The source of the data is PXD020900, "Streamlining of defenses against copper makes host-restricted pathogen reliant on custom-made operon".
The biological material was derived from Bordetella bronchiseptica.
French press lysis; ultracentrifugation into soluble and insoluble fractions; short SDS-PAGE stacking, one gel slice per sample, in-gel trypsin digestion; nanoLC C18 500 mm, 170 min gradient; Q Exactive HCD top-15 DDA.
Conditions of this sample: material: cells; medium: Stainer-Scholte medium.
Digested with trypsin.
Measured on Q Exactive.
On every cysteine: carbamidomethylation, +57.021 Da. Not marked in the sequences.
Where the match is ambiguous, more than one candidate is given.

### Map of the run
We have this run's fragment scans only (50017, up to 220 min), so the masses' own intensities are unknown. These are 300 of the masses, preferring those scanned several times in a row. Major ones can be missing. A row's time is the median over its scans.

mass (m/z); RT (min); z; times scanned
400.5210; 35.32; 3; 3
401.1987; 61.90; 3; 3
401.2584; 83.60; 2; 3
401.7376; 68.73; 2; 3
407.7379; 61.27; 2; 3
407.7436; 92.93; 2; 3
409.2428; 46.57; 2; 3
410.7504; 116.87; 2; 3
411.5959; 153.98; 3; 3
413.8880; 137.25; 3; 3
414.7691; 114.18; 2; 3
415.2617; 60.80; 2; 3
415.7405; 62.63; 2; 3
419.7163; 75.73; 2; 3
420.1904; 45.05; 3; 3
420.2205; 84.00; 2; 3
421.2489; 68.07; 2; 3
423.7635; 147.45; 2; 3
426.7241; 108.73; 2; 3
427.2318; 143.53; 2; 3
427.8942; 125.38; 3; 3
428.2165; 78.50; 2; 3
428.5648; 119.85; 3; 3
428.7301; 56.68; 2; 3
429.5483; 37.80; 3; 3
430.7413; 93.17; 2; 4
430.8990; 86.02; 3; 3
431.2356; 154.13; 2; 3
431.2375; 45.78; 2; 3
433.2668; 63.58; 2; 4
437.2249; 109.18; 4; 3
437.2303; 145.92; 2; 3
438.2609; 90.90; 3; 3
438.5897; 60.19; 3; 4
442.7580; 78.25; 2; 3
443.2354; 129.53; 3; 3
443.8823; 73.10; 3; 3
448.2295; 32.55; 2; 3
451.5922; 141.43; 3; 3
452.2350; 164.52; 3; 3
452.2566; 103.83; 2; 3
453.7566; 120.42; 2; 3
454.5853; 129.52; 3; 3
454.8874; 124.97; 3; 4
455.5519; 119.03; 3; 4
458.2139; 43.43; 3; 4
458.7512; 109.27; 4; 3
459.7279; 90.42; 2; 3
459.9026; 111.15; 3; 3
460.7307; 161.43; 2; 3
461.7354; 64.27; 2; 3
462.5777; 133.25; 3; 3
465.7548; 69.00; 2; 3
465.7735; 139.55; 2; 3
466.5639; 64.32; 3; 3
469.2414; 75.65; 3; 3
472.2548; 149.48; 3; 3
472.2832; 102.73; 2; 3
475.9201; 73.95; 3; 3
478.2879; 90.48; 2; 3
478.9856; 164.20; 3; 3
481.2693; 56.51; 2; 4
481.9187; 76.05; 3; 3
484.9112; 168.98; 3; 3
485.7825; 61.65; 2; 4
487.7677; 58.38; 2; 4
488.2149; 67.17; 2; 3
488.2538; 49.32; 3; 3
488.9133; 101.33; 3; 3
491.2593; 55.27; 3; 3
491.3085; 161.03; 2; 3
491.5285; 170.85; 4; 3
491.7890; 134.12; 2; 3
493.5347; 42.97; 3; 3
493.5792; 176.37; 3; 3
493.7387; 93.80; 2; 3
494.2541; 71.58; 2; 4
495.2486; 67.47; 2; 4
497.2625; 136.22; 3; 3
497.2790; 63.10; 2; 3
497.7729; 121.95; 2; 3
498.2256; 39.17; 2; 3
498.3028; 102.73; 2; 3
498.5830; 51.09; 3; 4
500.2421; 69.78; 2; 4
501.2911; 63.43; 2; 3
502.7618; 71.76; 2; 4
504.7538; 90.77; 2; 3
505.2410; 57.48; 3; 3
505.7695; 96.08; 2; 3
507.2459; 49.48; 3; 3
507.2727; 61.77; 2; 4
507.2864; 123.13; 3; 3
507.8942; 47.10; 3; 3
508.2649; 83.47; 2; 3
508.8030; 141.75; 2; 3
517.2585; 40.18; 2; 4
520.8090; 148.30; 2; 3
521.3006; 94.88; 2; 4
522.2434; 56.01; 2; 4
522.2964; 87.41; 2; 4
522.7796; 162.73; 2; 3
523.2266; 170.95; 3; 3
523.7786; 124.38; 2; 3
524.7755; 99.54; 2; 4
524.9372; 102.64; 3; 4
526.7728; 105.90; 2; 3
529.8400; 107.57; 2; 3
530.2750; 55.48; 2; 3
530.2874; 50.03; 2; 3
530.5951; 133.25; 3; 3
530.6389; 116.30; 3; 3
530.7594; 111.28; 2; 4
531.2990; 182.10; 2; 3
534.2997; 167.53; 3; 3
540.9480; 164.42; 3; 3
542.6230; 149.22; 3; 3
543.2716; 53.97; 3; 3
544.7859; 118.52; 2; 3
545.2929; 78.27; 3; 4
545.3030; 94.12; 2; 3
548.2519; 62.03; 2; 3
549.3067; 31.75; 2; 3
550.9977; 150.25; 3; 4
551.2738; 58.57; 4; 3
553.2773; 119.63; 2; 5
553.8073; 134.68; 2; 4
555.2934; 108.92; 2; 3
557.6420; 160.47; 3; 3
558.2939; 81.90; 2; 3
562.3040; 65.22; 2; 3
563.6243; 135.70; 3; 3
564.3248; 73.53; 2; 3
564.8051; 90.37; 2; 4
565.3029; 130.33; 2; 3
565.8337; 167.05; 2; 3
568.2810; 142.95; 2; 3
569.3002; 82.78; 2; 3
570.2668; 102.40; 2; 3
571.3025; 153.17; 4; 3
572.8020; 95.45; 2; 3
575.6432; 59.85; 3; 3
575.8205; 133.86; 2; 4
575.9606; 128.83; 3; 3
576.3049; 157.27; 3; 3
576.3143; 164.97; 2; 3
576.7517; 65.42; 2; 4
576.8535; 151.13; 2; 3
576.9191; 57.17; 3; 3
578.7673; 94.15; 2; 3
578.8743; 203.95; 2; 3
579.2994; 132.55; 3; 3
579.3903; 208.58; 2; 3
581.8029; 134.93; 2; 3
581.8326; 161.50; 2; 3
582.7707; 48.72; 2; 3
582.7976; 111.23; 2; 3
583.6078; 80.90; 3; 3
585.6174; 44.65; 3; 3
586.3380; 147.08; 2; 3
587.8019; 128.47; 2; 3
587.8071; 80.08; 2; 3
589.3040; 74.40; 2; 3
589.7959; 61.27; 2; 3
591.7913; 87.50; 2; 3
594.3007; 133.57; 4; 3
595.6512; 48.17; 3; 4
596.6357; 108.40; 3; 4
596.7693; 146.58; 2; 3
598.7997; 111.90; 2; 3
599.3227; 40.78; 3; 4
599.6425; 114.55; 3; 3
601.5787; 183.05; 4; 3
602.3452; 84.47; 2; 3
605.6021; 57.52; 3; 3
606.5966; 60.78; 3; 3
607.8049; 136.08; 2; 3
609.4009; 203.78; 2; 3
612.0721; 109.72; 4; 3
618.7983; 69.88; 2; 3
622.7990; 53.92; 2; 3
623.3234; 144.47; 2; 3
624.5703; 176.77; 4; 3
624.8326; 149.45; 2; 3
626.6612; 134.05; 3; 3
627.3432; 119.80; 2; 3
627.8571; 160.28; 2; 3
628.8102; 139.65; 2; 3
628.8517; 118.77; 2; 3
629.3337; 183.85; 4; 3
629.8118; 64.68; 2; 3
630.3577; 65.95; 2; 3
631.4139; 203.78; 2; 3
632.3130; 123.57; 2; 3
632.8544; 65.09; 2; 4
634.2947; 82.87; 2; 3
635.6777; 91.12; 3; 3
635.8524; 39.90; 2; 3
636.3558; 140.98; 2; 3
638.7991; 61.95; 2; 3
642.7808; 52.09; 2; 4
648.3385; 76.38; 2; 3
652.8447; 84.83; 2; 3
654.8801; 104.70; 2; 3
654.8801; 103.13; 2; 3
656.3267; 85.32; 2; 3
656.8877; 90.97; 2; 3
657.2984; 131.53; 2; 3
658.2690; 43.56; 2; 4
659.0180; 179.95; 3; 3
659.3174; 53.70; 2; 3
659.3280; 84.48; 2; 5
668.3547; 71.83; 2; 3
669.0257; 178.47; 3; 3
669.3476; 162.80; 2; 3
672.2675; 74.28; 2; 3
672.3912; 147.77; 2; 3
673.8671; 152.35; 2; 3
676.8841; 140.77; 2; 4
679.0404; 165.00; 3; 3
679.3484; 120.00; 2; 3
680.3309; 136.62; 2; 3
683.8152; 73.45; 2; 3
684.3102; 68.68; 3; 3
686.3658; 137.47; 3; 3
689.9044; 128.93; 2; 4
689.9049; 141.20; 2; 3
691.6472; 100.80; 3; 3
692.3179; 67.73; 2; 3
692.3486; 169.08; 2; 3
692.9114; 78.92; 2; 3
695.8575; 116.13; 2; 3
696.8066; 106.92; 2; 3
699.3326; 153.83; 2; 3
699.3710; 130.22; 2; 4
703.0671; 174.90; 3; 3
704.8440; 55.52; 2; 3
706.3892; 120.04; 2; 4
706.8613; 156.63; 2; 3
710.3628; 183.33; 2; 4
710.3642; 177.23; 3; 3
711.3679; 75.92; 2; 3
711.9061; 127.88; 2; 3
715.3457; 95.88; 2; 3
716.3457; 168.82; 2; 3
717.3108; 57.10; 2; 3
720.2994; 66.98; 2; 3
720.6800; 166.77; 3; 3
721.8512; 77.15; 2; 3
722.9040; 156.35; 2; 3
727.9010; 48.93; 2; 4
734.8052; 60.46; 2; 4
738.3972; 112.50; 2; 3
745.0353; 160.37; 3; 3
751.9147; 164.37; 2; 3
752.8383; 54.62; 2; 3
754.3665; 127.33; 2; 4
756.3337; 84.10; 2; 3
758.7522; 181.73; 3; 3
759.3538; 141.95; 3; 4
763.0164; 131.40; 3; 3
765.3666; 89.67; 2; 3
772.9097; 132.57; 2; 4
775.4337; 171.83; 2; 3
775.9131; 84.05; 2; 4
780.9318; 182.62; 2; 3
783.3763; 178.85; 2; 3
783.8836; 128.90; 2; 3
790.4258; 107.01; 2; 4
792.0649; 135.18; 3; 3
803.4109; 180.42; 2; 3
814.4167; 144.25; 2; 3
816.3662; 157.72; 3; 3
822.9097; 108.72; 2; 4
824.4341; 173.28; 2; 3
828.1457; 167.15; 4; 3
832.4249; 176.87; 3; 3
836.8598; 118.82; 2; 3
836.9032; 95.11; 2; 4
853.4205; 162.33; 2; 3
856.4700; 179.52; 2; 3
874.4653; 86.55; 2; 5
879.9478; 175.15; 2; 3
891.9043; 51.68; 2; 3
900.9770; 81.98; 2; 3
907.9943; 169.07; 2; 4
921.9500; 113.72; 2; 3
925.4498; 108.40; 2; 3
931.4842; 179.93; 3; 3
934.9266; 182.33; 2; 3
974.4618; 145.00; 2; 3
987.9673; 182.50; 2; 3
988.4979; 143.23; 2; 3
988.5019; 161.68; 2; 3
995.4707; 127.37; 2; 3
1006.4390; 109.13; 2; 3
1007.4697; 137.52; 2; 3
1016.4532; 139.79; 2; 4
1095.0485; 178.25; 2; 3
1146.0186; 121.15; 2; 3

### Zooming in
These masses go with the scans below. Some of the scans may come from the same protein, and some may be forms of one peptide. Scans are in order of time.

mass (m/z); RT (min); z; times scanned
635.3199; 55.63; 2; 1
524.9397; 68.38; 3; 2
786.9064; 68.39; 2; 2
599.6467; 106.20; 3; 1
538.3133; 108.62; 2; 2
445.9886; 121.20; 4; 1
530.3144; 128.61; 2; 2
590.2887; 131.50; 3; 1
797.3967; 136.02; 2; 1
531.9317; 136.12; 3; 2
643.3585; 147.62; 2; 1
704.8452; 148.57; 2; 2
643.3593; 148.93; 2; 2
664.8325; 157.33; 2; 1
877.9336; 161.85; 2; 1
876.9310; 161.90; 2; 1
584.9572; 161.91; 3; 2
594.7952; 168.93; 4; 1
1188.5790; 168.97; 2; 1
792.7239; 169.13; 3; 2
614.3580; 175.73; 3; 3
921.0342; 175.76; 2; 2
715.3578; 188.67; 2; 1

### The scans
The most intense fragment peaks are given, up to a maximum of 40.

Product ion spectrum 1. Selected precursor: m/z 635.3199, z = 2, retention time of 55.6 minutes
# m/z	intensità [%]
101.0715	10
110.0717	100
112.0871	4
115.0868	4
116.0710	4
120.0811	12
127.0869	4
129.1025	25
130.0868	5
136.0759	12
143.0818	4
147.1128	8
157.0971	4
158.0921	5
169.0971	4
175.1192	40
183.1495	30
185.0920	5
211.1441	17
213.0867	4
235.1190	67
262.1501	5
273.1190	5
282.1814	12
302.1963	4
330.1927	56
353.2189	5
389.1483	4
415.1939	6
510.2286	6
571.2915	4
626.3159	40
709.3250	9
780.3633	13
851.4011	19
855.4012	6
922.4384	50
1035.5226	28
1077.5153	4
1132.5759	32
First choice: HPLAAAAQGYDR
Confidence: 99%
Source protein: Isoleucine--tRNA ligase (ileS, Q7WKD5)
Annotated peaks: y1 (175.1192); y4 (510.2286); y6 (709.3250); y7 (780.3633); y8 (851.4011); y9 (922.4384); y10 (1035.5226); y11 (1132.5759); b2 (235.1190); y1-17 (158.0921); y2-17 (273.1190); b3-18 (330.1927); b11-18 (1077.5153); precursor-18(2+) (626.3159); int AA-28 (115.0868); int AA (143.0818); int PL-28 (183.1495); int PL (211.1441); int PLA (282.1814); int PLAA (353.2189); imm(Q) (101.0715); imm(H) (110.0717); imm(R-17) (112.0871); imm(Y) (136.0759)

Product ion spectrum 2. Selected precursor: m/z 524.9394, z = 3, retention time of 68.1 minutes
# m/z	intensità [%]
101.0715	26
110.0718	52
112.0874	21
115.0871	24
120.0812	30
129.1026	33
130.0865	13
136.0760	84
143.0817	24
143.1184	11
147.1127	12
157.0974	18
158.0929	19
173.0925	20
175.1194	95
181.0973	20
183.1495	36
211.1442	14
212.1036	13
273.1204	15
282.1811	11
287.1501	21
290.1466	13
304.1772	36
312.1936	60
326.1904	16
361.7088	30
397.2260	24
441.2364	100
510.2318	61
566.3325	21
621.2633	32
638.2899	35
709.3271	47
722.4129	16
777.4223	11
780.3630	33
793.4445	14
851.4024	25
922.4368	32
Against scan 1, the neutral mass is about 303.17 Da heavier. The peaks in common include that scan's y1, y4, y6, y7, y8 and y9.
First choice: FRHPLAAAAQGYDR
Confidence: 99%
Source protein: Isoleucine--tRNA ligase (ileS, Q7WKD5)
Annotated peaks: y1 (175.1194); y2 (290.1466); y4 (510.2318); y5 (638.2899); y6 (709.3271); y7 (780.3630); y8 (851.4024); y9 (922.4368); b2 (304.1772); b3 (441.2364); b5(2+) (326.1904); b6 (722.4129); b6(2+) (361.7088); b7 (793.4445); b7(2+) (397.2260); y1-17 (158.0929); y2-17 (273.1204); y5-17 (621.2633); b2-17 (287.1501); int AA-28 (115.0871); int AA (143.0817); int PL-28 (183.1495); int PL (211.1442); int PLA (282.1811); imm(Q) (101.0715); imm(H) (110.0718); imm(R-17) (112.0874); imm(F) (120.0812); imm(Y) (136.0760)

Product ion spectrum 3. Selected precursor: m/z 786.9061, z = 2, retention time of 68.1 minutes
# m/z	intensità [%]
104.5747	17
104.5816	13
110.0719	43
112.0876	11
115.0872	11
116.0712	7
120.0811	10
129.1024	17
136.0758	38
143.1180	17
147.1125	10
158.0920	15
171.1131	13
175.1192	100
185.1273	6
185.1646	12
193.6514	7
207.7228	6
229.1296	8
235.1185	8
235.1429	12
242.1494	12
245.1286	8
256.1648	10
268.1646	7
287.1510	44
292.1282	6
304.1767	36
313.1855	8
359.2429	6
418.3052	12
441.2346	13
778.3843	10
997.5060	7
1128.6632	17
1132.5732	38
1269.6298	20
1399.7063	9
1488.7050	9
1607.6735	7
Same neutral mass as scan 2, in a different charge state and at about the same time. The peaks in common include that scan's b2, b3 and y1.
First choice: FRHPLAAAAQGYDR
Confidence: 60%
Source protein: Isoleucine--tRNA ligase (ileS, Q7WKD5), if the peptide is right
Annotated peaks: y1 (175.1192); y11 (1132.5732); y12 (1269.6298); b2 (304.1767); b3 (441.2346); y1-17 (158.0920); b2-17 (287.1510); precursor-17(2+) (778.3843); int LA (185.1273); int HP (235.1185); int LAA (256.1648); imm(H) (110.0719); imm(R-17) (112.0876); imm(F) (120.0811); imm(Y) (136.0758)

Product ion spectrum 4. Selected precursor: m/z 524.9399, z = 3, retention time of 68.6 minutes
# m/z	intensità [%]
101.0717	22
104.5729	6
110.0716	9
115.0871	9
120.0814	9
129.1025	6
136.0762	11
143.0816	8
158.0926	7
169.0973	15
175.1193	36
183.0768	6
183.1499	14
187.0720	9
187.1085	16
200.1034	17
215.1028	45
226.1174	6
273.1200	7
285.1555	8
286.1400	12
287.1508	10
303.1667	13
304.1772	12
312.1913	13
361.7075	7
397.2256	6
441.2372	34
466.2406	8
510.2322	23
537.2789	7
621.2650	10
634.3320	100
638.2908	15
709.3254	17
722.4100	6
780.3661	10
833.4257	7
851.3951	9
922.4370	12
Same precursor as scan 2. Shared peaks include that scan's b7(2+), y1, y4, y5, y6, y7, y8 and y9.
First choice: FRHPLAAAAQGYDR
Confidence: 99%
Source protein: Isoleucine--tRNA ligase (ileS, Q7WKD5)
Annotated peaks: y1 (175.1193); y4 (510.2322); y5 (638.2908); y6 (709.3254); y7 (780.3661); y8 (851.3951); y9 (922.4370); b2 (304.1772); b3 (441.2372); b6 (722.4100); b6(2+) (361.7075); b7(2+) (397.2256); y1-17 (158.0926); y2-17 (273.1200); y5-17 (621.2650); b2-17 (287.1508); int AA-28 (115.0871); int AA (143.0816); int AQ (200.1034); int AAAA (285.1555); imm(Q) (101.0717); imm(H) (110.0716); imm(F) (120.0814); imm(Y) (136.0762)

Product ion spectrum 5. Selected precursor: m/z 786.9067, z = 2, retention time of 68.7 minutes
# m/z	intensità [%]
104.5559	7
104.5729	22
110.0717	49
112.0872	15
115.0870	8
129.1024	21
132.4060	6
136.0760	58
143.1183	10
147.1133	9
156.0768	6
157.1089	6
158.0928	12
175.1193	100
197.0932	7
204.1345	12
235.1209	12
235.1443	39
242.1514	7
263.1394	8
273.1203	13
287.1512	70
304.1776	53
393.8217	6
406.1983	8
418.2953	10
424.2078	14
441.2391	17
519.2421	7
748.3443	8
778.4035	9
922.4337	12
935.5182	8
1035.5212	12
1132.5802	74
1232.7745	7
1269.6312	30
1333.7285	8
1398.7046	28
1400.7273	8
The same neutral mass as scan 4, at another charge and at about the same time. The peaks in common include that scan's b2, b3, y1 and y9.
First choice: FRHPLAAAAQGYDR
Confidence: 90%
Source protein: Isoleucine--tRNA ligase (ileS, Q7WKD5)
Annotated peaks: y1 (175.1193); y9 (922.4337); y10 (1035.5212); y11 (1132.5802); y12 (1269.6312); b2 (304.1776); b3 (441.2391); b9 (935.5182); b13 (1398.7046); y1-18 (157.1089); y1-17 (158.0928); y2-17 (273.1203); b2-17 (287.1512); b3-17 (424.2078); precursor-17(2+) (778.4035); int HP (235.1209); imm(H) (110.0717); imm(R-17) (112.0872); imm(Y) (136.0760)

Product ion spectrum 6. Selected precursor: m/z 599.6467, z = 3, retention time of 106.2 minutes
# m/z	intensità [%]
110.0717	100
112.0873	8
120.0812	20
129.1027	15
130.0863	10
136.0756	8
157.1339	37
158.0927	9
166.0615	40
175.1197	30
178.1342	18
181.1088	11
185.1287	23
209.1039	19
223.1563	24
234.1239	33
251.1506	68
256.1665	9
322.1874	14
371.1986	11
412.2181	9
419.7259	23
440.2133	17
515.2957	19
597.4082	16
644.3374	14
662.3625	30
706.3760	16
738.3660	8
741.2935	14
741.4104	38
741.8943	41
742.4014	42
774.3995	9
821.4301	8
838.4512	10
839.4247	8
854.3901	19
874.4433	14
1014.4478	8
First choice: LHAM(+15.99)IANRPDWTLSR
Confidence: 90%
Source protein: Isoleucine--tRNA ligase (ileS, Q7WKD5)
Annotated peaks: y1 (175.1197); y5 (662.3625); y7 (874.4433); b2 (251.1506); b3 (322.1874); y1-17 (158.0927); a2 (223.1563); imm(H) (110.0717); imm(R-17) (112.0873)

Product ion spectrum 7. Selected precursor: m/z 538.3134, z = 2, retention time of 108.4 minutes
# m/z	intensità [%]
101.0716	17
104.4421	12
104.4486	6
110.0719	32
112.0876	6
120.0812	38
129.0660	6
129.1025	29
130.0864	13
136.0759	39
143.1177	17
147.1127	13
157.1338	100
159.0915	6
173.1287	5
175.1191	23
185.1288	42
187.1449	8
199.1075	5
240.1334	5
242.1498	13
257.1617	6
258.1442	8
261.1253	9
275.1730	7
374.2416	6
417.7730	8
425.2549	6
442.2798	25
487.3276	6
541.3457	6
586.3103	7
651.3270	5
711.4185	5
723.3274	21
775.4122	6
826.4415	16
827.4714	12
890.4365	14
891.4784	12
First choice: LAGSLM(+15.99)LVQK
Confidence: 99%
Source protein: Isoleucine--tRNA ligase (ileS, Q7WKD5)
Annotated peaks: y1 (147.1127); y2 (275.1730); y3 (374.2416); y4 (487.3276); b2 (185.1288); b3 (242.1498); y1-18 (129.1025); y1-17 (130.0864); y2-18 (257.1617); y2-17 (258.1442); a2 (157.1338); imm(Q) (101.0716)

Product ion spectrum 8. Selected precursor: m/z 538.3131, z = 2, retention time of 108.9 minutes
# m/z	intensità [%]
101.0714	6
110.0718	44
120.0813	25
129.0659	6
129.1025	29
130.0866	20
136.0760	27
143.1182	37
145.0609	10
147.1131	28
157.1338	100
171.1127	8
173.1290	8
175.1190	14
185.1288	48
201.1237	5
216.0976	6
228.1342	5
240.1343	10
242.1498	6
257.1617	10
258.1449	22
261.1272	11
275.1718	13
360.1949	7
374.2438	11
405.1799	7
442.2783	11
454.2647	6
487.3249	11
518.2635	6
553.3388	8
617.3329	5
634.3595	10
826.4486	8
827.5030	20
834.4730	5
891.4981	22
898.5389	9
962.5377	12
Same precursor as scan 7. Recurring here: scan 7's b2, b3, y1, y2, y3 and y4.
First choice: LAGSLM(+15.99)LVQK
Confidence: 99%
Source protein: Isoleucine--tRNA ligase (ileS, Q7WKD5)
Annotated peaks: y1 (147.1131); y2 (275.1718); y3 (374.2438); y4 (487.3249); y5 (634.3595); y7 (834.4730); y8 (891.4981); y9 (962.5377); b2 (185.1288); b3 (242.1498); y1-18 (129.1025); y1-17 (130.0866); y2-18 (257.1617); y2-17 (258.1449); y5-17 (617.3329); y8-64 (827.5030); y9-64 (898.5389); a2 (157.1338); int AG (129.0659); int GS (145.0609); int SL-28 (173.1290); int SL (201.1237); int AGS (216.0976); int VQ (228.1342); int LM(+15.99) (261.1272); int M(+15.99)LV (360.1949); int GSLM(+15.99) (405.1799); imm(Q) (101.0714)

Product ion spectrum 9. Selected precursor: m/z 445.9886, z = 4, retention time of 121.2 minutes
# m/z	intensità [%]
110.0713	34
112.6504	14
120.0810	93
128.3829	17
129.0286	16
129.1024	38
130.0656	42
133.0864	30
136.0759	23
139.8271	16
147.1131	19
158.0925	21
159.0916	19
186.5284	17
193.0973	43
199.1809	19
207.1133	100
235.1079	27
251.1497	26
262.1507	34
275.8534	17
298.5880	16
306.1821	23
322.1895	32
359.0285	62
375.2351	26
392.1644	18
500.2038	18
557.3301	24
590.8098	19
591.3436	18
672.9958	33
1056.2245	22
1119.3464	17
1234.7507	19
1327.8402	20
First choice: LHAMIANRPDWTLSR
Confidence: 90%
Source protein: Isoleucine--tRNA ligase (ileS, Q7WKD5)
Annotated peaks: y2 (262.1507); y3 (375.2351); b2 (251.1497); b3 (322.1895); y1-17 (158.0925); imm(H) (110.0713); imm(W) (159.0916)

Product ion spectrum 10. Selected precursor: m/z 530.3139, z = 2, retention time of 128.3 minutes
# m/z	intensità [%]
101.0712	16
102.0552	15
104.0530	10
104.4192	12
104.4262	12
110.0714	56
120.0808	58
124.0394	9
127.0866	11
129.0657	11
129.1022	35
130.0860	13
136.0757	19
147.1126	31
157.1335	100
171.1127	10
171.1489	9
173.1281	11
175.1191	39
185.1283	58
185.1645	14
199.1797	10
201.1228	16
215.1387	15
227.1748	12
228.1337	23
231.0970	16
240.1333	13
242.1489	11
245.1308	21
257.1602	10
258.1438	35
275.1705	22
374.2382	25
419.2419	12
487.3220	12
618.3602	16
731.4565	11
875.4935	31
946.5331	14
Relative to scan 8, this peptide measures about 16.00 Da lighter. The peaks in common include that scan's b2, b3, y1, y2, y3 and y4. Shifted by that mass: scan 8's y5 to 618.3602, y8 to 875.4935, y9 to 946.5331.
First choice: LAGSLMLVQK
Confidence: 99%
Source protein: Isoleucine--tRNA ligase (ileS, Q7WKD5)
Annotated peaks: y1 (147.1126); y2 (275.1705); y3 (374.2382); y4 (487.3220); y5 (618.3602); y6 (731.4565); y8 (875.4935); y9 (946.5331); b2 (185.1283); b3 (242.1489); y1-18 (129.1022); y1-17 (130.0860); y2-18 (257.1602); y2-17 (258.1438); a2 (157.1335); int AG (129.0657); int SL-28 (173.1281); int SL (201.1228); int VQ (228.1337); int LM (245.1308); imm(Q) (101.0712); imm(M) (104.0530)

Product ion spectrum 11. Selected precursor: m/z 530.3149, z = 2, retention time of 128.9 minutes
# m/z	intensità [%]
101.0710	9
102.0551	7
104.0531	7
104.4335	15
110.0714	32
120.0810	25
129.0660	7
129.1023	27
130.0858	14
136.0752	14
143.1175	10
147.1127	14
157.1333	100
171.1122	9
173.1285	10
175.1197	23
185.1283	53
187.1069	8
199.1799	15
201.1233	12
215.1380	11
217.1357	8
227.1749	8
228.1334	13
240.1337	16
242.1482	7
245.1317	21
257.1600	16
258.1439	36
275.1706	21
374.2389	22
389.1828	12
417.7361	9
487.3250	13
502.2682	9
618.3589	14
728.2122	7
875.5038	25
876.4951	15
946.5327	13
The same precursor as scan 10. Recurring here: that scan's b3, y1, y2, y3, y4, y5, y8 and y9.
First choice: LAGSLMLVQK
Confidence: 99%
Source protein: Isoleucine--tRNA ligase (ileS, Q7WKD5)
Annotated peaks: y1 (147.1127); y2 (275.1706); y3 (374.2389); y4 (487.3250); y5 (618.3589); y8 (875.5038); y9 (946.5327); b2 (185.1283); b3 (242.1482); y1-18 (129.1023); y1-17 (130.0858); y2-18 (257.1600); y2-17 (258.1439); a2 (157.1333); int AG (129.0660); int SL-28 (173.1285); int SL (201.1233); int LM-28 (217.1357); int VQ (228.1334); int LM (245.1317); int GSLM (389.1828); imm(Q) (101.0710); imm(M) (104.0531)

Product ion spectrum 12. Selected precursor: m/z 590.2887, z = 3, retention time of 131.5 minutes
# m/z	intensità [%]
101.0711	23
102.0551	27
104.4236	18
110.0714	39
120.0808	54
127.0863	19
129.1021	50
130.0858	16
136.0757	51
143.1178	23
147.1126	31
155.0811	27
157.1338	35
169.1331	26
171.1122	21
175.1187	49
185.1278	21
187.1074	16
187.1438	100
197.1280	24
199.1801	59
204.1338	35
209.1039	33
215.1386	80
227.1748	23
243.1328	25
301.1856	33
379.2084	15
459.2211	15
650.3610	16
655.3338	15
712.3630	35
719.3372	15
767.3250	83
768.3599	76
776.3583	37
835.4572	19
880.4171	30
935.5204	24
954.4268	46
First choice: AHGLADSDILGPVM(+15.99)GDGK
Confidence: 90%
Source protein: Isoleucine--tRNA ligase (ileS, Q7WKD5)
Annotated peaks: y1 (147.1126); y2 (204.1338); y7 (719.3372); y8 (776.3583); b2 (209.1039); b4 (379.2084); b8 (767.3250); b9 (880.4171); y1-18 (129.1021); y1-17 (130.0858); y2-17 (187.1074); y5-64 (459.2211); y8-64 (712.3630); imm(H) (110.0714)

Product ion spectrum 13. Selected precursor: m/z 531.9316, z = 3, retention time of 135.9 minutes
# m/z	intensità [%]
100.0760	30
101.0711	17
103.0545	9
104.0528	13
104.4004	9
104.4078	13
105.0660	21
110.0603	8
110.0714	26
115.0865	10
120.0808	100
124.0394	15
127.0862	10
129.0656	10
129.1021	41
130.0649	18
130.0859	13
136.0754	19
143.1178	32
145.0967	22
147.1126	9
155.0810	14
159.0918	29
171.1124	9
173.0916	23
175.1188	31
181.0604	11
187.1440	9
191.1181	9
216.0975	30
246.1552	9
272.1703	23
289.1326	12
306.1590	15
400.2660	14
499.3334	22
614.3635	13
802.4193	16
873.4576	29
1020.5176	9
First choice: ATSQWFAGMDVKPR
Confidence: 99%
Source protein: Isoleucine--tRNA ligase (ileS, Q7WKD5)
Annotated peaks: y1 (175.1188); y2 (272.1703); y3 (400.2660); y4 (499.3334); y5 (614.3635); y7 (802.4193); y8 (873.4576); y9 (1020.5176); b2 (173.0916); b2-18 (155.0810); a2 (145.0967); int AG (129.0656); int SQ (216.0975); imm(Q) (101.0711); imm(M) (104.0528); imm(F) (120.0808); imm(W) (159.0918)

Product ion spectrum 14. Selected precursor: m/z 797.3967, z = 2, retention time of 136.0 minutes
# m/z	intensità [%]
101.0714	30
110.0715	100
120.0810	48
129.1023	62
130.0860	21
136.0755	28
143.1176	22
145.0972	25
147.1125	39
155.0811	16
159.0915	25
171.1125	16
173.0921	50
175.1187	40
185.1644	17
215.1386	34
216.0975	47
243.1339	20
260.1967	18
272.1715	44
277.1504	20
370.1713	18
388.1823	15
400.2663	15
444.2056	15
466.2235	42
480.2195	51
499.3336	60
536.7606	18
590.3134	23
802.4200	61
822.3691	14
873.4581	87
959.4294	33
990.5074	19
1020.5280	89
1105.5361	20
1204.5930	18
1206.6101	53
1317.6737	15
Same neutral mass as scan 13, in a different charge state and at about the same time. The peaks in common include that scan's b2, y1, y2, y3, y4, y7, y8 and y9.
First choice: ATSQWFAGMDVKPR
Confidence: 99%
Source protein: Isoleucine--tRNA ligase (ileS, Q7WKD5)
Annotated peaks: y1 (175.1187); y2 (272.1715); y3 (400.2663); y4 (499.3336); y7 (802.4200); y8 (873.4581); y9 (1020.5280); y10 (1206.6101); b2 (173.0921); b4 (388.1823); b2-18 (155.0811); b4-18 (370.1713); a2 (145.0972); int SQ (216.0975); imm(Q) (101.0714); imm(F) (120.0810); imm(W) (159.0915)

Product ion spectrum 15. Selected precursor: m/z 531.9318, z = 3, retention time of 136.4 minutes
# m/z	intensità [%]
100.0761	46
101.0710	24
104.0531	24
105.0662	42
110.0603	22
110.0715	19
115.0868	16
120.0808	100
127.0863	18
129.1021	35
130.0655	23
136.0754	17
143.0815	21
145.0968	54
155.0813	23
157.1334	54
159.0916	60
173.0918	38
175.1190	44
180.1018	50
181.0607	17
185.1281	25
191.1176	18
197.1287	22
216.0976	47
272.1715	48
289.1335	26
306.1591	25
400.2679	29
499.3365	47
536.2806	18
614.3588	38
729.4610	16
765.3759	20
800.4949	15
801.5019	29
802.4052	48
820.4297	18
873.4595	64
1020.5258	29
Same precursor as scan 13. Recurring here: scan 13's b2, y1, y2, y3, y4, y5, y8 and y9.
First choice: ATSQWFAGMDVKPR
Confidence: 99%
Source protein: Isoleucine--tRNA ligase (ileS, Q7WKD5)
Annotated peaks: y1 (175.1190); y2 (272.1715); y3 (400.2679); y4 (499.3365); y5 (614.3588); y8 (873.4595); y9 (1020.5258); b2 (173.0918); b2-18 (155.0813); a2 (145.0968); int SQ (216.0976); imm(Q) (101.0710); imm(M) (104.0531); imm(F) (120.0808); imm(W) (159.0916)

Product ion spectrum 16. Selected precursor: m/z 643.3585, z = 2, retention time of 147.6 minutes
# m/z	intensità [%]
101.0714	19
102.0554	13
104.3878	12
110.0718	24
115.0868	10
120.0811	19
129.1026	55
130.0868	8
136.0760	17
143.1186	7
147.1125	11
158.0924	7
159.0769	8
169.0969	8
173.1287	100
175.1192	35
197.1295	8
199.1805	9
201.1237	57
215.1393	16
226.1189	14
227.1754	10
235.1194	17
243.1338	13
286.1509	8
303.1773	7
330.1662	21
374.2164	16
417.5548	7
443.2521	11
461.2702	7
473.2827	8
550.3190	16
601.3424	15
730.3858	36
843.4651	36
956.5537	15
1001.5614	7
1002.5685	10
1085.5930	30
First choice: TVELLEQVAQR
Confidence: 99%
Source protein: Isoleucine--tRNA ligase (ileS, Q7WKD5)
Annotated peaks: y1 (175.1192); y2 (303.1773); y3 (374.2164); y4 (473.2827); y5 (601.3424); y6 (730.3858); y7 (843.4651); y8 (956.5537); y9 (1085.5930); b2 (201.1237); b3 (330.1662); b4 (443.2521); y1-17 (158.0924); y2-17 (286.1509); a2 (173.1287); int LL-28 (199.1805); int EL-28 (215.1393); int LL (227.1754); int EL (243.1338); imm(Q) (101.0714); imm(E) (102.0554)

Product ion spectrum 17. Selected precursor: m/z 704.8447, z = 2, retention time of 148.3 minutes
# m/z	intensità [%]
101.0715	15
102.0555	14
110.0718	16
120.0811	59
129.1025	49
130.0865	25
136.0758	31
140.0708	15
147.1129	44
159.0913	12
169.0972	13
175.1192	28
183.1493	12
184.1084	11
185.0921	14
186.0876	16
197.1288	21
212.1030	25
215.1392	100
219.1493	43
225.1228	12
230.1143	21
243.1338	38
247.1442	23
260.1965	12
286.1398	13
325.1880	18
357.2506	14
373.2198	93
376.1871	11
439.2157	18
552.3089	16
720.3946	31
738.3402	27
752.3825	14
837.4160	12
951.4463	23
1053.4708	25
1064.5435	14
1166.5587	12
First choice: ELLGDEAELYEK
Confidence: 99%
Source protein: Isoleucine--tRNA ligase (ileS, Q7WKD5)
Annotated peaks: y1 (147.1129); y3 (439.2157); y6 (752.3825); y9 (1053.4708); y10 (1166.5587); b2 (243.1338); y1-18 (129.1025); y1-17 (130.0865); b2-18 (225.1228); a1 (102.0555); a2 (215.1392); int LGD (286.1398); imm(Y) (136.0758)
Probably mixed in: QTLLNVSYDPTR, 2+, precursor 703.87. Ions: y1 (175.1192); b2 (230.1143); y3 (373.2198); y6 (738.3402); y7 (837.4160); y9 (1064.5435)

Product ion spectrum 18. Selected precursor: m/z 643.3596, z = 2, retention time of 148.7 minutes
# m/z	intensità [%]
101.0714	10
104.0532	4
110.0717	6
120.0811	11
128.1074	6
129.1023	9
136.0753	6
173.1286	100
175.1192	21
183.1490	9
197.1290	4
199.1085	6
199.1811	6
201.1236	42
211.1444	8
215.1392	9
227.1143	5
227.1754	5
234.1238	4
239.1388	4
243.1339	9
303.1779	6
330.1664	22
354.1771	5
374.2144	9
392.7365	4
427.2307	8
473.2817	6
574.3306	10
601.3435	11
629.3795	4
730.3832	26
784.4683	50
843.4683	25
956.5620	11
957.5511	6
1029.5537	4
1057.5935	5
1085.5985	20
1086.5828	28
The same precursor as scan 16. Recurring here: that scan's y2, y3, y4, y5, y6, y7, y8 and y9.
First choice: TVELLEQVAQR
Confidence: 99%
Source protein: Isoleucine--tRNA ligase (ileS, Q7WKD5)
Annotated peaks: y1 (175.1192); y2 (303.1779); y3 (374.2144); y4 (473.2817); y5 (601.3435); y6 (730.3832); y7 (843.4683); y8 (956.5620); y9 (1085.5985); b2 (201.1236); b3 (330.1664); a2 (173.1286); int LL-28 (199.1811); int EL-28 (215.1392); int LL (227.1754); int EL (243.1339); int QVAQ (427.2307); imm(Q) (101.0714)

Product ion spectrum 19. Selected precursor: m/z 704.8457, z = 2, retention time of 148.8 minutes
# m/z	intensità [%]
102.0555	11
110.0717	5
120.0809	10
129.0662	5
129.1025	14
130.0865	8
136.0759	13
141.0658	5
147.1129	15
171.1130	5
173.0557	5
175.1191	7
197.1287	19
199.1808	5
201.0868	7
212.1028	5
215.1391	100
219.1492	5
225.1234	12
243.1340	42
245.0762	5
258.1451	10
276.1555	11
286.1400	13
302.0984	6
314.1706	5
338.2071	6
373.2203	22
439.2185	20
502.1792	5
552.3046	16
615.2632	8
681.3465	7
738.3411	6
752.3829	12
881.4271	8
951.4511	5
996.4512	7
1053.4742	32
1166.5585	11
Same precursor as scan 17. Recurring here: scan 17's b2, y1, y3, y6, y9 and y10.
First choice: ELLGDEAELYEK
Confidence: 99%
Source protein: Isoleucine--tRNA ligase (ileS, Q7WKD5)
Annotated peaks: y1 (147.1129); y2 (276.1555); y3 (439.2185); y4 (552.3046); y5 (681.3465); y6 (752.3829); y7 (881.4271); y8 (996.4512); y9 (1053.4742); y10 (1166.5585); b2 (243.1340); y1-18 (129.1025); y1-17 (130.0865); y2-18 (258.1451); b2-18 (225.1234); b3-18 (338.2071); a1 (102.0555); a2 (215.1391); int LG (171.1130); int GD (173.0557); int EA (201.0868); int DE (245.0762); int LGD (286.1400); int GDE (302.0984); int AEL (314.1706); imm(Y) (136.0759)

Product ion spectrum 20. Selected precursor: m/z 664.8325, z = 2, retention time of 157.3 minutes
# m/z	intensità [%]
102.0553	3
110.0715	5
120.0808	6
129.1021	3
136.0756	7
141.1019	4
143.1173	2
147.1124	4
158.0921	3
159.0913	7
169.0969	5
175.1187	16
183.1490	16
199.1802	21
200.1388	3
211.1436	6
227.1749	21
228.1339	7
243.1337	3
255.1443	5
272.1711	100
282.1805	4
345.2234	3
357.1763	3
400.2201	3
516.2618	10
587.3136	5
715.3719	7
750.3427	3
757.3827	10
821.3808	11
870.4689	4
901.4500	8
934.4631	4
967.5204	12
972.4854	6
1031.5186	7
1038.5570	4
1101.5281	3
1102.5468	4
First choice: GGIEAWQSLDPR
Confidence: 99%
Source protein: Isoleucine--tRNA ligase (ileS, Q7WKD5)
Annotated peaks: y1 (175.1187); y2 (272.1711); y5 (587.3136); y6 (715.3719); y7 (901.4500); y8 (972.4854); y9 (1101.5281); b3 (228.1339); b4 (357.1763); y1-17 (158.0921); y2-17 (255.1443); a3 (200.1388); int IE (243.1337); imm(E) (102.0553); imm(W) (159.0913)
Probably mixed in: LLAPIAM(+15.99)EEGLR, 2+, precursor 664.86. Ions: b2 (227.1749); y3 (345.2234); y6 (750.3427); y7 (821.3808); y8 (934.4631); y9 (1031.5186); y10 (1102.5468)

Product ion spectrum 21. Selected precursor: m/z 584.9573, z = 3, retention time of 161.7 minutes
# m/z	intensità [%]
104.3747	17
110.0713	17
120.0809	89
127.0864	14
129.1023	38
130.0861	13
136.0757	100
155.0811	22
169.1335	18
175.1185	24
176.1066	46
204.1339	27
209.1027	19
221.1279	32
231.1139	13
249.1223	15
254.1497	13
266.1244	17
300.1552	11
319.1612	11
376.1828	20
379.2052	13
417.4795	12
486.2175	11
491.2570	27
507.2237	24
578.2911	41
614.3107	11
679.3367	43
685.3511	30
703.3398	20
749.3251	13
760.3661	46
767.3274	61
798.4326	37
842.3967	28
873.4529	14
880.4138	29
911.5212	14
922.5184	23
Against scan 12, this peptide measures about 15.99 Da lighter. Recurring here: scan 12's b2, b4, b8, b9 and y2. Moved by the same mass: that scan's y7 to 703.3398, y8 to 760.3661.
First choice: AHGLADSDILGPVMGDGK
Confidence: 99%
Source protein: Isoleucine--tRNA ligase (ileS, Q7WKD5)
Annotated peaks: y2 (204.1339); y3 (319.1612); y4 (376.1828); y5 (507.2237); y7 (703.3398); y8 (760.3661); y9 (873.4529); b2 (209.1027); b3 (266.1244); b4 (379.2052); b8 (767.3274); b9 (880.4138); y1-18 (129.1023); y1-17 (130.0861); b8-18 (749.3251); int GPV (254.1497); int LAD (300.1552); imm(H) (110.0713)
Probably mixed in: KADDLAAILYTSGTTGR, 3+, precursor 584.98. Ions: y1 (175.1185); y5 (491.2570); y6 (578.2911); b6 (614.3107); y7 (679.3367); b7 (685.3511); b8 (798.4326); y8 (842.3967); b9 (911.5212)

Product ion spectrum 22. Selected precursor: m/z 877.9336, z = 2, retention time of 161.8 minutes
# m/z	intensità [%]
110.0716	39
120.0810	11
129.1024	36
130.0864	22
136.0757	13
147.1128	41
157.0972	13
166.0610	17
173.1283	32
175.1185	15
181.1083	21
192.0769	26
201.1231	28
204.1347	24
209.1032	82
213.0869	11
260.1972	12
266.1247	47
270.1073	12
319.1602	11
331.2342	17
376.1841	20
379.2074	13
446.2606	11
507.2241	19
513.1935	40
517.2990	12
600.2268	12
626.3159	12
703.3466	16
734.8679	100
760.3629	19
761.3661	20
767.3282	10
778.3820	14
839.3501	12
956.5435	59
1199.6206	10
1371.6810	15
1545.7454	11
First choice: AHGLADSDILGPVMGDGK at M+2
Confidence: 99%
Source protein: Isoleucine--tRNA ligase (ileS, Q7WKD5)
Annotated peaks: y1 (147.1128); y2 (204.1347); y3 (319.1602); y4 (376.1841); y5 (507.2241); y7 (703.3466); y8 (760.3629); b2 (209.1032); b3 (266.1247); b4 (379.2074); b8 (767.3282); y1-18 (129.1024); y1-17 (130.0864); a2 (181.1083); imm(H) (110.0716); y8+i (761.3661)

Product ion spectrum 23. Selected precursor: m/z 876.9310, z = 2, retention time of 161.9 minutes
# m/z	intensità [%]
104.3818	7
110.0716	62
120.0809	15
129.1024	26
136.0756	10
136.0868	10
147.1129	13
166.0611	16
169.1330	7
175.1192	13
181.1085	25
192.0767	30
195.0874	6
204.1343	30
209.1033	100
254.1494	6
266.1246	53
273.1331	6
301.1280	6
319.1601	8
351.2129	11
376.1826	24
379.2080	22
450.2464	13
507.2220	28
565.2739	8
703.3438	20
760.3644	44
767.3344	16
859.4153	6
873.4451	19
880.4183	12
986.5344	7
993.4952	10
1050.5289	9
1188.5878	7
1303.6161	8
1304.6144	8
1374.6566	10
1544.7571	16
Same neutral mass as scan 21, at another charge and at about the same time. Recurring here: that scan's b9, y2, y3, y4, y5, y7, y8 and y9.
First choice: AHGLADSDILGPVMGDGK
Confidence: 99%
Source protein: Isoleucine--tRNA ligase (ileS, Q7WKD5)
Annotated peaks: y1 (147.1129); y2 (204.1343); y3 (319.1601); y4 (376.1826); y5 (507.2220); y7 (703.3438); y8 (760.3644); y9 (873.4451); y10 (986.5344); y12 (1188.5878); y13 (1303.6161); y14 (1374.6566); y16 (1544.7571); b2 (209.1033); b3 (266.1246); b4 (379.2080); b5 (450.2464); b6 (565.2739); b8 (767.3344); b9 (880.4183); b10 (993.4952); b11 (1050.5289); y1-18 (129.1024); a2 (181.1085); a4 (351.2129); int HG (195.0874); int GPV (254.1494); imm(H) (110.0716); y13+i (1304.6144)

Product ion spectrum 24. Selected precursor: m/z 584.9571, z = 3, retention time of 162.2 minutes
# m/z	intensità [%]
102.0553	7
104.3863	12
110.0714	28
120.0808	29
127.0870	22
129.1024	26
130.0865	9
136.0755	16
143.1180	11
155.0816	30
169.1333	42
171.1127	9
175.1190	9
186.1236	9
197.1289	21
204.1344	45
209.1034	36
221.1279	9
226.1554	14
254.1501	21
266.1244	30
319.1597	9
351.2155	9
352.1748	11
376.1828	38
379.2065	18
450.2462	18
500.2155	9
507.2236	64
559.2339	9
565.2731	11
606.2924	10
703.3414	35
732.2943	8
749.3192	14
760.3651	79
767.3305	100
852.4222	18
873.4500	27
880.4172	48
The same precursor as scan 21. The peaks in common include that scan's b9, y2, y3, y4, y5, y7, y8 and y9.
First choice: AHGLADSDILGPVMGDGK
Confidence: 99%
Source protein: Isoleucine--tRNA ligase (ileS, Q7WKD5)
Annotated peaks: y2 (204.1344); y3 (319.1597); y4 (376.1828); y5 (507.2236); y6 (606.2924); y7 (703.3414); y7(2+) (352.1748); y8 (760.3651); y9 (873.4500); b2 (209.1034); b3 (266.1244); b4 (379.2065); b5 (450.2462); b6 (565.2731); b8 (767.3305); b9 (880.4172); y1-18 (129.1024); y1-17 (130.0865); y2-18 (186.1236); b8-18 (749.3192); a4 (351.2155); a9 (852.4222); int GP-28 (127.0870); int GL-28 (143.1180); int GP (155.0816); int PV-28 (169.1333); int GL (171.1127); int PV (197.1289); int GPV (254.1501); int PVMGD (500.2155); imm(H) (110.0714)

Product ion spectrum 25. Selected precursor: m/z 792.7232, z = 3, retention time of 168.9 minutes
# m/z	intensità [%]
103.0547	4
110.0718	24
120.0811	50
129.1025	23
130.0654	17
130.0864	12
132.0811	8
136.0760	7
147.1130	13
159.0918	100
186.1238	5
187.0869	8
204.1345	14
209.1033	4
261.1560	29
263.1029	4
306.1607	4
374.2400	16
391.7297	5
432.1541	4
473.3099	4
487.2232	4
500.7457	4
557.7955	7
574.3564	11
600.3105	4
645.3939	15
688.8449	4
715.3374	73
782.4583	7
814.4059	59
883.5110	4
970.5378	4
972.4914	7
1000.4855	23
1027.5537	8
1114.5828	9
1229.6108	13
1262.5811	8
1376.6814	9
First choice: NRDTLDVWFDSGSTHATVLGGK
Confidence: 99%
Source protein: Isoleucine--tRNA ligase (ileS, Q7WKD5)
Annotated peaks: y1 (147.1130); y2 (204.1345); y3 (261.1560); y4 (374.2400); y5 (473.3099); y6 (574.3564); y7 (645.3939); y8 (782.4583); y8(2+) (391.7297); y10 (970.5378); y11 (1027.5537); y12 (1114.5828); y12(2+) (557.7955); y13 (1229.6108); y14 (1376.6814); y14(2+) (688.8449); b4 (487.2232); b5 (600.3105); b6 (715.3374); b7 (814.4059); b8 (1000.4855); b8(2+) (500.7457); b10 (1262.5811); y1-18 (129.1025); y1-17 (130.0864); y2-18 (186.1238); a8 (972.4914); int HA (209.1033); int FD (263.1029); imm(H) (110.0718); imm(F) (120.0811); imm(W) (159.0918)

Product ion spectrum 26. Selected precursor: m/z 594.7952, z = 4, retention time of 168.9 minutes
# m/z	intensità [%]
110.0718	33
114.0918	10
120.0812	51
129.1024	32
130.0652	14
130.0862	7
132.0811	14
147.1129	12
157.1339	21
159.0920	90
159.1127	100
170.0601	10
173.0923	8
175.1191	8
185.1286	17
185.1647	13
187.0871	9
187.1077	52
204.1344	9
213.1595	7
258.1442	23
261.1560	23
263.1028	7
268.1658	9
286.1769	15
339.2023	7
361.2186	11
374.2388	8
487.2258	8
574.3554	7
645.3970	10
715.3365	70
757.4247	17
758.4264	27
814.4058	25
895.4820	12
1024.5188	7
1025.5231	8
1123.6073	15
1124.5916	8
The same neutral mass as scan 25, in a different charge state and at about the same time. The peaks in common include scan 25's b6, b7, y1, y2, y3, y4, y6 and y7.
First choice: NRDTLDVWFDSGSTHATVLGGK
Confidence: 90%
Source protein: Isoleucine--tRNA ligase (ileS, Q7WKD5)
Annotated peaks: y1 (147.1129); y2 (204.1344); y3 (261.1560); y4 (374.2388); y6 (574.3554); y7 (645.3970); b4 (487.2258); b6 (715.3365); b7 (814.4058); y1-18 (129.1024); y1-17 (130.0862); y2-17 (187.1077); int AT (173.0923); int VL-28 (185.1647); int VL (213.1595); int FD (263.1028); imm(H) (110.0718); imm(F) (120.0812); imm(W) (159.0920)

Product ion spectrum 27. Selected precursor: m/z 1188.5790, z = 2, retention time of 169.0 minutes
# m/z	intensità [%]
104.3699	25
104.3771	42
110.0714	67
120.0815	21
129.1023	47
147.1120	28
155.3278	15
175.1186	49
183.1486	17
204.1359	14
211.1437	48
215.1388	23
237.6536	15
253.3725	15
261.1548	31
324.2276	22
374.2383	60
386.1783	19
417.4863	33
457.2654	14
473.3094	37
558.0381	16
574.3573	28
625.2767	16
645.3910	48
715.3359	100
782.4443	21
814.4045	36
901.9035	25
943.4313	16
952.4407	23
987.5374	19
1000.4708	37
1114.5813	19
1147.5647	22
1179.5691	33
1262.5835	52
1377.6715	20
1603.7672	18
Same neutral mass as scan 25, at another charge and at about the same time. Shared peaks include that scan's y2, y3, y4, y5, y6, y7, y8 and y12.
First choice: NRDTLDVWFDSGSTHATVLGGK
Confidence: 99%
Source protein: Isoleucine--tRNA ligase (ileS, Q7WKD5)
Annotated peaks: y1 (147.1120); y2 (204.1359); y3 (261.1548); y4 (374.2383); y5 (473.3094); y6 (574.3573); y7 (645.3910); y8 (782.4443); y12 (1114.5813); b3 (386.1783); b6 (715.3359); b7 (814.4045); b8 (1000.4708); b9 (1147.5647); b10 (1262.5835); b16(2+) (901.9035); b17(2+) (952.4407); y1-18 (129.1023); b17-18(2+) (943.4313); precursor-18(2+) (1179.5691); int TL (215.1388); imm(H) (110.0714); imm(F) (120.0815)

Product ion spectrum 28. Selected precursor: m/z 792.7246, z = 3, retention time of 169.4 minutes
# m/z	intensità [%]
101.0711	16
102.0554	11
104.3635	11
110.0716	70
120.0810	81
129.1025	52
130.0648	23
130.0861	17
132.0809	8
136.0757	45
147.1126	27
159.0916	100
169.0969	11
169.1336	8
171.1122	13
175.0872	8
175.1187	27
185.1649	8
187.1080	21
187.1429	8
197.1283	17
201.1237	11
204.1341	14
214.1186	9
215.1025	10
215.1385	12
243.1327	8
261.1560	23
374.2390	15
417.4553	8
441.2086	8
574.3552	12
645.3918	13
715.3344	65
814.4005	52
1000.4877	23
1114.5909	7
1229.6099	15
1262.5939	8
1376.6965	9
Same neutral mass as scan 26, in a different charge state and at about the same time. The peaks in common include scan 26's b6, b7, y1, y2, y3, y4, y6 and y7.
First choice: NRDTLDVWFDSGSTHATVLGGK
Confidence: 99%
Source protein: Isoleucine--tRNA ligase (ileS, Q7WKD5)
Annotated peaks: y1 (147.1126); y2 (204.1341); y3 (261.1560); y4 (374.2390); y6 (574.3552); y7 (645.3918); y12 (1114.5909); y13 (1229.6099); y14 (1376.6965); b6 (715.3344); b7 (814.4005); b8 (1000.4877); b10 (1262.5939); y1-18 (129.1025); y1-17 (130.0861); y2-17 (187.1080); int LG (171.1122); int TL-28 (187.1429); int TL-18 (197.1283); int TV (201.1237); int DV (215.1025); int TL (215.1385); imm(H) (110.0716); imm(F) (120.0810); imm(W) (159.0916)

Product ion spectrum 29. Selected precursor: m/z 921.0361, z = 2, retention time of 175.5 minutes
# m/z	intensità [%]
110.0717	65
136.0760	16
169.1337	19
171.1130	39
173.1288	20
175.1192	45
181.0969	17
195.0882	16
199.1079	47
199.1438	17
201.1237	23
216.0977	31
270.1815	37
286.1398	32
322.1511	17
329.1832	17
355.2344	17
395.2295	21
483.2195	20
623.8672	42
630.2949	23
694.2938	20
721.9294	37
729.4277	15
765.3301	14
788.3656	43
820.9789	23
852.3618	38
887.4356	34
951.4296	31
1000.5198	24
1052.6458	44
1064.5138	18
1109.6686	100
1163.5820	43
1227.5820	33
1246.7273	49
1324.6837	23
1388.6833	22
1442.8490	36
First choice: VTPTPVHGPLLLLAQER
Confidence: 90%
Source protein: Isoleucine--tRNA ligase (ileS, Q7WKD5)
Annotated peaks: y1 (175.1192); y6 (729.4277); y9 (1052.6458); y10 (1109.6686); y11 (1246.7273); y11(2+) (623.8672); y13 (1442.8490); y13(2+) (721.9294); y15(2+) (820.9789); b2 (201.1237); a2 (173.1288); a3 (270.1815); int TP-28 (171.1130); int TP-18 (181.0969); int HG (195.0882); int TP (199.1079); int PTPV (395.2295); imm(H) (110.0717)
Probably mixed in: DGLSQIYIVSAGGGSNM(+15.99)R, 2+, precursor 920.95. Ions: b3 (286.1398); y7 (694.2938); y8 (765.3301); y9 (852.3618); y10 (951.4296); y11 (1064.5138); y12 (1227.5820)

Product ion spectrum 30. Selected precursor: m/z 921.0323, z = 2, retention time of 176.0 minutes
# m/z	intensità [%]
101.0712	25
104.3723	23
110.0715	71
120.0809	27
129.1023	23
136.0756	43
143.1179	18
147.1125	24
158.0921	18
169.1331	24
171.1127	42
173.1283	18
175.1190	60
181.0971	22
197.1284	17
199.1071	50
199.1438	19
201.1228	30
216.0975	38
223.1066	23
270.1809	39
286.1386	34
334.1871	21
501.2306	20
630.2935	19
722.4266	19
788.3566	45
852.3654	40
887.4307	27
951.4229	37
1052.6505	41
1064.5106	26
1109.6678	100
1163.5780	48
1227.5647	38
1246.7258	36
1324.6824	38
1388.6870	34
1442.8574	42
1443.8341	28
The same precursor as scan 29. Recurring here: that scan's b2, y1, y9, y10, y11 and y13.
First choice: VTPTPVHGPLLLLAQER
Confidence: 90%
Source protein: Isoleucine--tRNA ligase (ileS, Q7WKD5)
Annotated peaks: y1 (175.1190); y9 (1052.6505); y10 (1109.6678); y11 (1246.7258); y13 (1442.8574); b2 (201.1228); y1-17 (158.0921); a2 (173.1283); a3 (270.1809); int PVH (334.1871); imm(Q) (101.0712); imm(H) (110.0715)

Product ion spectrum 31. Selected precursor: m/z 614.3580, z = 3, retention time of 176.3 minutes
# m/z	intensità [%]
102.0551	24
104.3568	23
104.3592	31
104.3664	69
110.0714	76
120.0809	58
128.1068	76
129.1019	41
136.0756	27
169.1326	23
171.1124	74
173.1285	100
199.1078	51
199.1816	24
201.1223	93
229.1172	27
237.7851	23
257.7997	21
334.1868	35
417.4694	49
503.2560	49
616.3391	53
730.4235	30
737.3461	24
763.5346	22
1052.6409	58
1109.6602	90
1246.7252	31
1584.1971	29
The same neutral mass as scan 30, in a different charge state and at about the same time. Shared peaks include that scan's b2, y9, y10 and y11.
First choice: VTPTPVHGPLLLLAQER
Confidence: 90%
Source protein: Isoleucine--tRNA ligase (ileS, Q7WKD5)
Annotated peaks: y4 (503.2560); y5 (616.3391); y9 (1052.6409); y10 (1109.6602); y11 (1246.7252); b2 (201.1223); a2 (173.1285); int TP-28 (171.1124); int TP (199.1078); int PVH (334.1868); imm(E) (102.0551); imm(H) (110.0714)

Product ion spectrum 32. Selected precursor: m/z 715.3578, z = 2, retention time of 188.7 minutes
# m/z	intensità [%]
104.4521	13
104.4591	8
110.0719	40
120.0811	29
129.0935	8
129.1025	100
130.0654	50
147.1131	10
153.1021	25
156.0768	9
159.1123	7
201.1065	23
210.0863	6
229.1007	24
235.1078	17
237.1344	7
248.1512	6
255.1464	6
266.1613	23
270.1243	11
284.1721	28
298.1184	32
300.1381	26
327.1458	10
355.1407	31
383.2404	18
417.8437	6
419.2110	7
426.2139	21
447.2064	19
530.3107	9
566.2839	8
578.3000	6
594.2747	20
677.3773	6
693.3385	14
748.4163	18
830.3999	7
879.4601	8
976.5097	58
First choice: (-17.03)-QWGVPMAFFVHK
Confidence: 99%
Source protein: Isoleucine--tRNA ligase (ileS, Q7WKD5)
Annotated peaks: y1 (147.1131); y2 (284.1721); y3 (383.2404); y4 (530.3107); y5 (677.3773); y6 (748.4163); y7 (879.4601); y8 (976.5097); b2 (298.1184); b3 (355.1407); y1-18 (129.1025); y2-18 (266.1613); a2 (270.1243); a3 (327.1458); int PMA (300.1381); int PMAF (447.2064); int PMAFF (594.2747); imm(H) (110.0719); imm(F) (120.0811)

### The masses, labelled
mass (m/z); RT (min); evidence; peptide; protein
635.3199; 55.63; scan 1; HPLAAAAQGYDR; ileS
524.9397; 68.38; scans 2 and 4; FRHPLAAAAQGYDR; ileS
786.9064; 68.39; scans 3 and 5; FRHPLAAAAQGYDR; ileS
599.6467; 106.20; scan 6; LHAM(+15.99)IANRPDWTLSR; ileS
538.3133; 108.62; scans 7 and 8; LAGSLM(+15.99)LVQK; ileS
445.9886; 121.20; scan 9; LHAMIANRPDWTLSR; ileS
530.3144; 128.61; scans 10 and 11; LAGSLMLVQK; ileS
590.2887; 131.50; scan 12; AHGLADSDILGPVM(+15.99)GDGK; ileS
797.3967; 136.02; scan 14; ATSQWFAGMDVKPR; ileS
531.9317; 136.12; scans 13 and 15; ATSQWFAGMDVKPR; ileS
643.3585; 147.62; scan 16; TVELLEQVAQR; ileS
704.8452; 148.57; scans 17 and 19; ELLGDEAELYEK; ileS
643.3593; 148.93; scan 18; TVELLEQVAQR; ileS
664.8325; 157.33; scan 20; GGIEAWQSLDPR; ileS
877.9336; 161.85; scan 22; AHGLADSDILGPVMGDGK at M+2; ileS
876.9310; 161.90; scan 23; AHGLADSDILGPVMGDGK; ileS
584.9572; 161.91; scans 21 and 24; AHGLADSDILGPVMGDGK; ileS
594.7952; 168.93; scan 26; NRDTLDVWFDSGSTHATVLGGK; ileS
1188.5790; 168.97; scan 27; NRDTLDVWFDSGSTHATVLGGK; ileS
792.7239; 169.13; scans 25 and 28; NRDTLDVWFDSGSTHATVLGGK; ileS
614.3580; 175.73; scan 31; VTPTPVHGPLLLLAQER; ileS
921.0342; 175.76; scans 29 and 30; VTPTPVHGPLLLLAQER; ileS
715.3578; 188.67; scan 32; (-17.03)-QWGVPMAFFVHK; ileS

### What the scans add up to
- Scans 1, 2, 4, 5, 6, 7, 8, 9, 10, 11, 12, 13, 14, 15, 16, 17, 18, 19, 20, 21, 22, 23, 24, 25, 26, 27, 28, 29, 30, 31 and 32: 12 peptides of Isoleucine--tRNA ligase (ileS, Q7WKD5). These scans cover residues 261-277, 305-318, 353-370, 396-405, 424-437, 465-479, 482-493, 502-512 and 516-561 of its 953 residues. Scan 3 may belong here too.